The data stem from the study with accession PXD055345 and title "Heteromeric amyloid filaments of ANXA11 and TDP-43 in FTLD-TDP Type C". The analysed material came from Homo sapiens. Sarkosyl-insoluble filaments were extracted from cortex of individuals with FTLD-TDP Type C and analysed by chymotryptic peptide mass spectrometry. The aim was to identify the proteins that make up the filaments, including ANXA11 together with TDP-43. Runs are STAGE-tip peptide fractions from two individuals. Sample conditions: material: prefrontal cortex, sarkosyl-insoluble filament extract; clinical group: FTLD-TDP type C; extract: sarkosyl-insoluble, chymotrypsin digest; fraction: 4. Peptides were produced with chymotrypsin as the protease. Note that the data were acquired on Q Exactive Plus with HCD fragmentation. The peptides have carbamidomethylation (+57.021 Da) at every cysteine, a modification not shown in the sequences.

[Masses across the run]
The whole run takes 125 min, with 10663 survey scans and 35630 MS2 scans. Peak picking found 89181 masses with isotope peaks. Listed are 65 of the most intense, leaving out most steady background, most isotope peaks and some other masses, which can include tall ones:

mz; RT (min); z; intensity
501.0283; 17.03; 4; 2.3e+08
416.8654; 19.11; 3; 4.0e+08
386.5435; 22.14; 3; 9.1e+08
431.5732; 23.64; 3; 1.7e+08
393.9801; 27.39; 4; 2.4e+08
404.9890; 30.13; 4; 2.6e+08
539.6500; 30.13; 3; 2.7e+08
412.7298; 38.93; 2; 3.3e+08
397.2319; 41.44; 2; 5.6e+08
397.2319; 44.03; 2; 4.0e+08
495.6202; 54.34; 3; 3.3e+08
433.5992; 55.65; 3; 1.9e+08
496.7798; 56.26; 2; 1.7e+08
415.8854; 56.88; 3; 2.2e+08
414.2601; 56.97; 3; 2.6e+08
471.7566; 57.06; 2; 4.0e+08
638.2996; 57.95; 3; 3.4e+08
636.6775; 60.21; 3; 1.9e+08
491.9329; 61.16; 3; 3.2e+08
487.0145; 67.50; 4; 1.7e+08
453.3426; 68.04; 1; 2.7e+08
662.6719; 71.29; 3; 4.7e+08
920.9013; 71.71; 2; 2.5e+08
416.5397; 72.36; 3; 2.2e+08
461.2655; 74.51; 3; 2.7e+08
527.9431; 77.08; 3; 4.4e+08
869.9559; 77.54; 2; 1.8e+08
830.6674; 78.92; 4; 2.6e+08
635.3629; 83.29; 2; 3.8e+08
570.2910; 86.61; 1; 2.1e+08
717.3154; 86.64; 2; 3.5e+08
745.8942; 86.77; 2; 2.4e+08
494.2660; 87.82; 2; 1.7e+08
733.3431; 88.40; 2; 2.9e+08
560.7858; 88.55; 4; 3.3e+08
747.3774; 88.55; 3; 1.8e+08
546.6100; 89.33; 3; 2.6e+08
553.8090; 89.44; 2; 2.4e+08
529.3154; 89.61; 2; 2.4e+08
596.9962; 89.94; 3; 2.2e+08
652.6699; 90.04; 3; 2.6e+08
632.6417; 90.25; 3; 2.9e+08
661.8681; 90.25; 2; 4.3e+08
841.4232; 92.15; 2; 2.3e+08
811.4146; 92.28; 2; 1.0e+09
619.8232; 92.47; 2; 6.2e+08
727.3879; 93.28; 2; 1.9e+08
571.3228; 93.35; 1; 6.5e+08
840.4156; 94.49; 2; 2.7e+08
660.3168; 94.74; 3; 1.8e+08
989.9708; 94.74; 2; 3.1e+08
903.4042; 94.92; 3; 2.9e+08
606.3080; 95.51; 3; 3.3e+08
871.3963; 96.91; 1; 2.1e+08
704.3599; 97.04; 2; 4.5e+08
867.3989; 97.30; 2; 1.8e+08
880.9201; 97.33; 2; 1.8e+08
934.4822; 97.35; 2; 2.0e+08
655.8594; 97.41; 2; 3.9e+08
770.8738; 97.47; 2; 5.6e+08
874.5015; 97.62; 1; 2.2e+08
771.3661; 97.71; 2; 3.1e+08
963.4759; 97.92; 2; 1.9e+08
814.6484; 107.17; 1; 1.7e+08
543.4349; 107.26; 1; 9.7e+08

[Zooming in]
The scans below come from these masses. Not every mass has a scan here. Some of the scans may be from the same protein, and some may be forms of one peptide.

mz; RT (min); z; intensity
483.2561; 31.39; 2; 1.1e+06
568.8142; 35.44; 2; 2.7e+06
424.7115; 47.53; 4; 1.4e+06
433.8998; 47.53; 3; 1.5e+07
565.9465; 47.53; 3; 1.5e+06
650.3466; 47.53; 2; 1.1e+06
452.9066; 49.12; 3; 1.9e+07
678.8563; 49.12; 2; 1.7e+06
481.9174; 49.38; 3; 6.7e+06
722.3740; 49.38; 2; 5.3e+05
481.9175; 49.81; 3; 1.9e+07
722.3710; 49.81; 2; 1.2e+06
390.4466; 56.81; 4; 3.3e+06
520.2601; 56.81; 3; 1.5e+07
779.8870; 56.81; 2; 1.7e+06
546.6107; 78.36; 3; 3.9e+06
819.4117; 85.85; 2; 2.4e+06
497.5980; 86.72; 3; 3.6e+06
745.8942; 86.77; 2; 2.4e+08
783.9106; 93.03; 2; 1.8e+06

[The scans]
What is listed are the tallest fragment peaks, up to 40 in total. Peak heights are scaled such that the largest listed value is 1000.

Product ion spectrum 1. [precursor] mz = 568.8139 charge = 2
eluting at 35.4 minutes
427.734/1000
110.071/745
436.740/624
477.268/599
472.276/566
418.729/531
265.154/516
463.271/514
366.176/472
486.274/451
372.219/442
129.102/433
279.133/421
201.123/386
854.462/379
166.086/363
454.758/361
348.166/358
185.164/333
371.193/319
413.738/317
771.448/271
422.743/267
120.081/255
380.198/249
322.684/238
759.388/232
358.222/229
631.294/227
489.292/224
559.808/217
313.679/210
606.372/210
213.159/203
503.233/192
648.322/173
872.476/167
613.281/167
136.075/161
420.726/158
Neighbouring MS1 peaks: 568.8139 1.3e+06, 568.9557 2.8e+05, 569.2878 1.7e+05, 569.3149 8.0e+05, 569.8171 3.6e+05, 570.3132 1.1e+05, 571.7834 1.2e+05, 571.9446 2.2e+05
Peaks accounted for:
166.086,y(1)
265.154,y(2)
771.448,y(6)
454.758,y(7)^2
366.176,b(3)
503.233,b(4)
631.294,b(5)
759.388,b(6)
380.198,b(6)^2
872.476,b(7)
436.740,b(7)^2
486.274,b(8)^2
348.166,b(3)-H2O
613.281,b(5)-H2O
371.193,b(6)-H2O^2
854.462,b(7)-H2O
427.734,b(7)-H2O^2
477.268,b(8)-H2O^2
201.123,a(2)
559.808,p-H2O^2
185.164,int LV-CO
213.159,int LV
110.071,imm. H
120.081,imm. F
Candidate: EVHHQKLVF - 99%
From: Amyloid-beta precursor protein (APP, P05067)

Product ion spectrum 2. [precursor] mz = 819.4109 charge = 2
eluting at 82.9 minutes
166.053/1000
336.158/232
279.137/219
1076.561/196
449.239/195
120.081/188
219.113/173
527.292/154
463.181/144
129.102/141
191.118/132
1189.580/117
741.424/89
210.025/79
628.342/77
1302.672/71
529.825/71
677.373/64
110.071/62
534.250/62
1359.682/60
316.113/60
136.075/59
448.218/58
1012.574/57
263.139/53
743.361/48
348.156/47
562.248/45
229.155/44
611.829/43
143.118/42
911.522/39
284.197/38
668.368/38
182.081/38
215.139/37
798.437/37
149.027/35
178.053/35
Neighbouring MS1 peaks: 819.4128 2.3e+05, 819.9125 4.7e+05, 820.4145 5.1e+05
Peaks accounted for:
166.053,y(1)
279.137,y(2)
336.158,y(3)
449.239,y(4)
1076.561,y(11)
219.113,b(2)
348.156,b(3)
463.181,b(4)
562.248,b(5)
1189.580,b(12)
1302.672,b(13)
1359.682,b(14)
215.139,y(2)-CH4SO
1012.574,y(11)-CH4SO
191.118,a(2)
534.250,a(5)
284.197,int IIG
316.113,int AED
120.081,imm. F
Candidate: FAEDVGSNKGAIIGLM(+15.99) - 99%
From: Amyloid-beta precursor protein (APP, P05067)

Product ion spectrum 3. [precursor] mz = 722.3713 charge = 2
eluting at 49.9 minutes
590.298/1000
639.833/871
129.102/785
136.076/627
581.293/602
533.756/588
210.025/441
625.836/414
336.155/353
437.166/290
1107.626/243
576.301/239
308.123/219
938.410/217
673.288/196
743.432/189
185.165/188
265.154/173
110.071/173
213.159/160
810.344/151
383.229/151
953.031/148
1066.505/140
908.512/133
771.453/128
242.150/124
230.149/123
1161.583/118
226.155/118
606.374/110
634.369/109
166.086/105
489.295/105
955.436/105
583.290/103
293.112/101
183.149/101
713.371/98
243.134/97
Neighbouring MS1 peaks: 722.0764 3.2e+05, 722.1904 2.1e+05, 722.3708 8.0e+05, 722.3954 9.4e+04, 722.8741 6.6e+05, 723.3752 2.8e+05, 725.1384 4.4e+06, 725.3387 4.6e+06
Relative to scan 1, this peptide measures about 307.11 Da heavier. Recurring here: scan 1's y(1), y(2) and y(6). Moved by the same mass, divided by the ion's charge: scan 1's b(3) to 673.288 (b(6) here), b(4) to 810.344 (b(7) here), b(5) to 938.410 (b(8) here), b(6) to 1066.505 (b(9) here), b(6)^2 to 533.756 (b(9)^2 here).
Peaks accounted for:
166.086,y(1)
265.154,y(2)
771.453,y(6)
908.512,y(7)
308.123,b(3)
437.166,b(4)
673.288,b(6)
810.344,b(7)
938.410,b(8)
1066.505,b(9)
533.756,b(9)^2
590.298,b(10)^2
639.833,b(11)^2
1161.583,b(10)-H2O
581.293,b(10)-H2O^2
713.371,p-H2O^2
185.165,int LV-CO
213.159,int LV
293.112,int YE
110.071,imm. H
136.076,imm. Y
Candidate: SGYEVHHQKLVF - 99%
From: Amyloid-beta precursor protein (APP, P05067)

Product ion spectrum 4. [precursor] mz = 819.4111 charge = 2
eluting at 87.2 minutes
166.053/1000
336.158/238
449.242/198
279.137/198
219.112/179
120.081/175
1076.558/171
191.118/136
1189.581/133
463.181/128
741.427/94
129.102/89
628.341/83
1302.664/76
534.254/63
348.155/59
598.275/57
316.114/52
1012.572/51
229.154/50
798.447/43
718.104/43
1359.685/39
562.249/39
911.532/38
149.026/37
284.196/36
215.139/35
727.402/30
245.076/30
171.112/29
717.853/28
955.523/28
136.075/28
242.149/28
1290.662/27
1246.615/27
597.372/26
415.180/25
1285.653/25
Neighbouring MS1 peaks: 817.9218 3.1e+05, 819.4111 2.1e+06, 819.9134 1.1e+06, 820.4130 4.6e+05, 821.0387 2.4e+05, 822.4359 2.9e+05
Same precursor as scan 2, but 4 min later. Recurring here: that scan's b(5), b(12), b(13), b(14), y(1), y(2), y(3) and y(4).
Peaks accounted for:
166.053,y(1)
279.137,y(2)
336.158,y(3)
449.242,y(4)
1290.662,y(13)
219.112,b(2)
348.155,b(3)
463.181,b(4)
562.249,b(5)
1189.581,b(12)
1302.664,b(13)
1359.685,b(14)
215.139,y(2)-CH4SO
1012.572,y(11)-CH4SO
191.118,a(2)
534.254,a(5)
171.112,int IG
242.149,int GAI
245.076,int ED
284.196,int IIG
316.114,int AED
415.180,int AEDV
120.081,imm. F
Candidate: FAEDVGSNKGAIIGLM(+15.99) - 99%
From: Amyloid-beta precursor protein (APP, P05067)

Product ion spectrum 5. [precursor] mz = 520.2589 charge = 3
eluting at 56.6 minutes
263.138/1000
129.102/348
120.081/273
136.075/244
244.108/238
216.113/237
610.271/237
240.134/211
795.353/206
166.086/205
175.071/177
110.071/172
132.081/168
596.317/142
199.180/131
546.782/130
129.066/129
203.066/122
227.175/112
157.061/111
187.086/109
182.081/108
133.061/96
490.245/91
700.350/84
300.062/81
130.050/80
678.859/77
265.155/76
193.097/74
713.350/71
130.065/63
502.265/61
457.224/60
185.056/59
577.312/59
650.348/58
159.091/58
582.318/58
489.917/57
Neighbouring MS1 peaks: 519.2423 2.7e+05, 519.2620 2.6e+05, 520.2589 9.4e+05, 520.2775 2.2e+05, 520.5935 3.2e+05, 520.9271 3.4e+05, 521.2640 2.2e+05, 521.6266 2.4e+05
Peaks accounted for:
166.086,y(1)
265.155,y(2)
650.348,y(10)^2
678.859,y(11)^2
203.066,b(2)
185.056,b(2)-H2O
175.071,a(2)
110.071,imm. H
120.081,imm. F
136.075,imm. Y
Candidate: DSGYEVHHQKLVF - 90%
From: Amyloid-beta precursor protein (APP, P05067)

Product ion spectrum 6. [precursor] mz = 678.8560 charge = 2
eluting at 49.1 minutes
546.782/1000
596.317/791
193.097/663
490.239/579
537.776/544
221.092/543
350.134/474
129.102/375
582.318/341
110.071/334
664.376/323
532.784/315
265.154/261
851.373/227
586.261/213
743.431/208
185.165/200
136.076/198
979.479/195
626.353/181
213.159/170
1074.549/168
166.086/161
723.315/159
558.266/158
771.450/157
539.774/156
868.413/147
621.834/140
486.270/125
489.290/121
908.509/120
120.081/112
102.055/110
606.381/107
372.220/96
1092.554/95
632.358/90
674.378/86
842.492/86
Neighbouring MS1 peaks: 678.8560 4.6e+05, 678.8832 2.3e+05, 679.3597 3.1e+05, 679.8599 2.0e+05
Against scan 3, the neutral mass is about 87.03 Da lighter. Shared peaks include that scan's y(1), y(2), y(6) and y(7). Moved by the same mass: scan 3's b(3) to 221.092 (b(2) here), b(4) to 350.134 (b(3) here), b(6) to 586.261 (b(5) here), b(7) to 723.315 (b(6) here), b(8) to 851.373 (b(7) here).
Peaks accounted for:
166.086,y(1)
265.154,y(2)
771.450,y(6)
908.509,y(7)
221.092,b(2)
350.134,b(3)
586.261,b(5)
723.315,b(6)
851.373,b(7)
979.479,b(8)
490.239,b(8)^2
1092.554,b(9)
546.782,b(9)^2
596.317,b(10)^2
1074.549,b(9)-H2O
537.776,b(9)-H2O^2
193.097,a(2)
558.266,a(5)
185.165,int LV-CO
213.159,int LV
102.055,imm. E
110.071,imm. H
120.081,imm. F
136.076,imm. Y
Candidate: GYEVHHQKLVF - 99%
From: Amyloid-beta precursor protein (APP, P05067)

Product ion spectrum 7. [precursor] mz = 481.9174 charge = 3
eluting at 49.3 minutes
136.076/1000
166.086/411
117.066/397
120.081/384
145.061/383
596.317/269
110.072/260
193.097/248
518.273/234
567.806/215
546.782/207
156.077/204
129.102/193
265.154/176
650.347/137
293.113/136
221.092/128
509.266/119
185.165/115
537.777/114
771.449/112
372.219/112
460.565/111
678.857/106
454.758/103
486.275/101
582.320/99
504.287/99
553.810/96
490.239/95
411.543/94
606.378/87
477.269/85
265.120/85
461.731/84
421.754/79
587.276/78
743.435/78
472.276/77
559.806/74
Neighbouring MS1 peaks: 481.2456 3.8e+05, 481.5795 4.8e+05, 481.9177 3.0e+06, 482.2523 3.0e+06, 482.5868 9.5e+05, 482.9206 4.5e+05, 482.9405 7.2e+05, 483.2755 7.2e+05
Same neutral mass as scan 3, in a different charge state. The peaks in common include scan 3's y(1), y(2) and y(6).
Peaks accounted for:
166.086,y(1)
265.154,y(2)
771.449,y(6)
454.758,y(7)^2
650.347,y(10)^2
678.857,y(11)^2
145.061,b(2)
559.806,y(9)-H2O^2
117.066,a(2)
193.097,int GY-CO
221.092,int GY
265.120,int YE-CO
293.113,int YE
110.072,imm. H
120.081,imm. F
136.076,imm. Y
Candidate: SGYEVHHQKLVF - 99%
From: Amyloid-beta precursor protein (APP, P05067)

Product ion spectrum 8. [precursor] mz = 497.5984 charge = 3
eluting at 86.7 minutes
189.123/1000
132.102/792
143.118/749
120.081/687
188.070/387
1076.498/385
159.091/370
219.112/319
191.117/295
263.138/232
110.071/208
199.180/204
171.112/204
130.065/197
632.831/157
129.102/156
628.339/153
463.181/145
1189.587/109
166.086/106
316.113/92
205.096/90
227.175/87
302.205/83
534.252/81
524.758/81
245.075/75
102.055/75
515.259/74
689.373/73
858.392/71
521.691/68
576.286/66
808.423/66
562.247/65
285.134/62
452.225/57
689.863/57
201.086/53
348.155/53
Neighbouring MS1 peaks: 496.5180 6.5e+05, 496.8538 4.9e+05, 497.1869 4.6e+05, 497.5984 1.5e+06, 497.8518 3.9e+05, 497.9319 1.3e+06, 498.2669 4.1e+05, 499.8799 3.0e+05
Compared with scan 2, the neutral mass is about 147.03 Da lighter. Recurring here: that scan's b(2), b(3), b(4), b(5) and b(12). Shifted by that mass: scan 2's y(2) to 132.102 (y(1) here), y(3) to 189.123 (y(2) here), y(4) to 302.205 (y(3) here).
Peaks accounted for:
132.102,y(1)
189.123,y(2)
302.205,y(3)
219.112,b(2)
348.155,b(3)
463.181,b(4)
562.247,b(5)
1076.498,b(11)
1189.587,b(12)
171.112,y(2)-H2O
191.117,a(2)
534.252,a(5)
199.180,int II-CO
201.086,int AE
227.175,int II
245.075,int ED
316.113,int AED
102.055,imm. E
120.081,imm. F
Candidate: FAEDVGSNKGAIIGL - 99%
From: Amyloid-beta precursor protein (APP, P05067)

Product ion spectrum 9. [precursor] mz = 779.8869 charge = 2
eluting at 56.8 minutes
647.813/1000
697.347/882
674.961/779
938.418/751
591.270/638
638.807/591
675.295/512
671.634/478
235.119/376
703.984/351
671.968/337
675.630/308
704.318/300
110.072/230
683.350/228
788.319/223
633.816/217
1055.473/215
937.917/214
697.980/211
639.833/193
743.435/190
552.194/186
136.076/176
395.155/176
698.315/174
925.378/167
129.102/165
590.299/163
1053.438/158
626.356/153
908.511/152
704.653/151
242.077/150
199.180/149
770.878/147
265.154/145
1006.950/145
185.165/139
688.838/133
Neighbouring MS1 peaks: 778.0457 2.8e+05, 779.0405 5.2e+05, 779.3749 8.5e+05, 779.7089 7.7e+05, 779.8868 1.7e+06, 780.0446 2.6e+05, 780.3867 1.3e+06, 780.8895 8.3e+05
Relative to scan 3, this peptide measures about 115.03 Da heavier. Recurring here: that scan's y(2) and y(7). Moved by the same mass, divided by the ion's charge: that scan's b(4) to 552.194 (b(5) here), b(6) to 788.319 (b(7) here), b(7) to 925.378 (b(8) here), b(8) to 1053.438 (b(9) here), b(9)^2 to 591.270 (b(10)^2 here).
Peaks accounted for:
265.154,y(2)
908.511,y(7)
552.194,b(5)
788.319,b(7)
925.378,b(8)
1053.438,b(9)
591.270,b(10)^2
647.813,b(11)^2
697.347,b(12)^2
242.077,b(3)-H2O
638.807,b(11)-H2O^2
688.838,b(12)-NH3^2
770.878,p-H2O^2
110.072,imm. H
136.076,imm. Y
Candidate: DSGYEVHHQKLVF - 99%
From: Amyloid-beta precursor protein (APP, P05067)

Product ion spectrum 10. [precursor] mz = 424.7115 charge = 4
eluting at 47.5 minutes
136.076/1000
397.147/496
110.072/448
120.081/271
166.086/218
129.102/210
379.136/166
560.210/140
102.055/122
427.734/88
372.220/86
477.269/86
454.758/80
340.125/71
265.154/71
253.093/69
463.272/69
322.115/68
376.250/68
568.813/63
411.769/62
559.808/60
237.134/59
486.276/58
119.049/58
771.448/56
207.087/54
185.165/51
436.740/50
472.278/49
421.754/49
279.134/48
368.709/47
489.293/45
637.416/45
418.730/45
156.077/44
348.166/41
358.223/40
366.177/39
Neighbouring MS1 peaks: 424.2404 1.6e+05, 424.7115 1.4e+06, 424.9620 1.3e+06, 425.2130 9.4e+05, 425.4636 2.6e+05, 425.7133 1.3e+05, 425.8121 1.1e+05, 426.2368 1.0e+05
Compared with scan 5, the neutral mass is about 137.06 Da heavier. Recurring here: that scan's y(1) and y(2). Moved by the same mass: scan 5's b(2) to 340.125 (b(3) here).
Peaks accounted for:
166.086,y(1)
265.154,y(2)
771.448,y(6)
454.758,y(7)^2
568.813,y(9)^2
253.093,b(2)
340.125,b(3)
397.147,b(4)
560.210,b(5)
559.808,y(9)-H2O^2
322.115,b(3)-H2O
379.136,b(4)-H2O
237.134,int VH
348.166,int EVH-H2O
366.177,int EVH
102.055,imm. E
110.072,imm. H
120.081,imm. F
136.076,imm. Y
Candidate: HDSGYEVHHQKLVF - 99%
From: Amyloid-beta precursor protein (APP, P05067)

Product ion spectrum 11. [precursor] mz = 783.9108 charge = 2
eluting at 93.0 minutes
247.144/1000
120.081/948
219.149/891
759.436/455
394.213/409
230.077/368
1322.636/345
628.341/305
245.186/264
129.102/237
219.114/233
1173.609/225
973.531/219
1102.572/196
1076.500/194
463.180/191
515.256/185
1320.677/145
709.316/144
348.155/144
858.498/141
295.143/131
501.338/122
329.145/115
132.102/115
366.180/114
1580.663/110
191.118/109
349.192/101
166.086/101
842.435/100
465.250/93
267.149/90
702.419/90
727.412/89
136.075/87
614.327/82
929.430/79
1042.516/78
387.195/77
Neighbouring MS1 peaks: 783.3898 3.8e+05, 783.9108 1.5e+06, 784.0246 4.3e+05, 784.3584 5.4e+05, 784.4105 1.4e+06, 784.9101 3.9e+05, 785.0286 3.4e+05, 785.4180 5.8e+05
Peaks accounted for:
132.102,y(1)
245.186,y(2)
501.338,y(5)
702.419,y(7)
759.436,y(8)
858.498,y(9)
973.531,y(10)
1102.572,y(11)
1173.609,y(12)
1320.677,y(13)
247.144,b(2)
394.213,b(3)
465.250,b(4)
709.316,b(6)
1322.636,b(13)
219.149,a(2)
191.118,int FA-CO
219.114,int FA
267.149,int FF-CO
295.143,int FF
348.155,int FAE
366.180,int FFA
387.195,int GSNK
463.180,int FAED
120.081,imm. F
Candidate: VFFAEDVGSNKGAII - 99%
From: Amyloid-beta precursor protein (APP, P05067)

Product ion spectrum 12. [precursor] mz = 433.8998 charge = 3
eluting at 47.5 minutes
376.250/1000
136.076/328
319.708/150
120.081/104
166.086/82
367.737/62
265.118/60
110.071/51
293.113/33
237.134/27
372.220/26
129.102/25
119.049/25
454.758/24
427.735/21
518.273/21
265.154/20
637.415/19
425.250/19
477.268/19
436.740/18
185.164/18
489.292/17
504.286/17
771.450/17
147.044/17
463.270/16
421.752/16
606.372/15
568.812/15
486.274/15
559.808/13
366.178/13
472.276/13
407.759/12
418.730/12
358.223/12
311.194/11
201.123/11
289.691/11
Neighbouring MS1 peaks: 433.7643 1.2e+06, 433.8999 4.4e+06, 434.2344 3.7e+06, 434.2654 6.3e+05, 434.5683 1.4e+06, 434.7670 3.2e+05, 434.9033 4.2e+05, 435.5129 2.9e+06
Compared with scan 6, the neutral mass is about 57.02 Da lighter. Shared peaks include that scan's y(1), y(2) and y(6). Shifted by that mass, divided by the ion's charge: scan 6's b(3) to 293.113 (b(2) here), b(9)^2 to 518.273 (b(8)^2 here).
Peaks accounted for:
166.086,y(1)
265.154,y(2)
771.450,y(6)
454.758,y(7)^2
568.812,y(9)^2
293.113,b(2)
518.273,b(8)^2
559.808,y(9)-H2O^2
265.118,a(2)
366.178,int EVH
110.071,imm. H
120.081,imm. F
136.076,imm. Y
Candidate: YEVHHQKLVF - 98%
From: Amyloid-beta precursor protein (APP, P05067)

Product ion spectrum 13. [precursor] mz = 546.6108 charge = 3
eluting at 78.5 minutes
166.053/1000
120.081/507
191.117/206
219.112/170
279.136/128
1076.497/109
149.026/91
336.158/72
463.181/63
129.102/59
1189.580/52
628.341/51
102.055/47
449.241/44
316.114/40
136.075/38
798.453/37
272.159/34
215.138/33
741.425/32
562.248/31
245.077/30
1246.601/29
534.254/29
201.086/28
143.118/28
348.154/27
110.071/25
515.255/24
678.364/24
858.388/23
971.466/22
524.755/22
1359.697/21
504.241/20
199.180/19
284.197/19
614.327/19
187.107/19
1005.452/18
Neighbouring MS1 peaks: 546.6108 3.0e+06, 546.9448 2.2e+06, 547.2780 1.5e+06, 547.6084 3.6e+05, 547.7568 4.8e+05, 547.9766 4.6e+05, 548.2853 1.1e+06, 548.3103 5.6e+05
The same neutral mass as scan 4, at another charge, but 9 min earlier. Shared peaks include scan 4's b(4), b(5), b(12), b(14), y(1), y(2), y(3) and y(4).
Peaks accounted for:
166.053,y(1)
279.136,y(2)
336.158,y(3)
449.241,y(4)
219.112,b(2)
348.154,b(3)
463.181,b(4)
562.248,b(5)
1005.452,b(10)
1076.497,b(11)
1189.580,b(12)
1359.697,b(14)
215.138,y(2)-CH4SO
272.159,y(3)-CH4SO
191.117,a(2)
534.254,a(5)
201.086,int AE
245.077,int ED
284.197,int IIG
316.114,int AED
102.055,imm. E
120.081,imm. F
Candidate: FAEDVGSNKGAIIGLM(+15.99) - 99%
From: Amyloid-beta precursor protein (APP, P05067)

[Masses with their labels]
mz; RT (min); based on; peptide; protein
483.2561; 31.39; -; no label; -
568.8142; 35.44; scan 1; EVHHQKLVF; APP
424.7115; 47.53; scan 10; HDSGYEVHHQKLVF; APP
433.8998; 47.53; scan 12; YEVHHQKLVF; APP
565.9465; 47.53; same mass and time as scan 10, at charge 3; HDSGYEVHHQKLVF; APP
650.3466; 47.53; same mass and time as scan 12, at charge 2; YEVHHQKLVF; APP
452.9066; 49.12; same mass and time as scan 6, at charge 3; GYEVHHQKLVF; APP
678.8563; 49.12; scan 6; GYEVHHQKLVF; APP
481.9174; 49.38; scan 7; SGYEVHHQKLVF; APP
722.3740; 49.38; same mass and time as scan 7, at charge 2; SGYEVHHQKLVF; APP
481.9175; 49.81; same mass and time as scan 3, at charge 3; SGYEVHHQKLVF; APP
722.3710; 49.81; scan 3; SGYEVHHQKLVF; APP
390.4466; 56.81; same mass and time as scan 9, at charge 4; DSGYEVHHQKLVF; APP
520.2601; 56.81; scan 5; DSGYEVHHQKLVF; APP
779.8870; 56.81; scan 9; DSGYEVHHQKLVF; APP
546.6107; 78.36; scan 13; FAEDVGSNKGAIIGLM(+15.99); APP
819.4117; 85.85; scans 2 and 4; FAEDVGSNKGAIIGLM(+15.99); APP
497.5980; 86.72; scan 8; FAEDVGSNKGAIIGL; APP
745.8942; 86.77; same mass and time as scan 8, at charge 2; FAEDVGSNKGAIIGL; APP
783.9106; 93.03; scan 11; VFFAEDVGSNKGAII; APP

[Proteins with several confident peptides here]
- Scans 1, 2, 3, 4, 5, 6, 7, 8, 9, 10, 11, 12 and 13: 9 peptides of Amyloid-beta precursor protein (APP, P05067). These scans cover residues 677-706 of its 770 residues.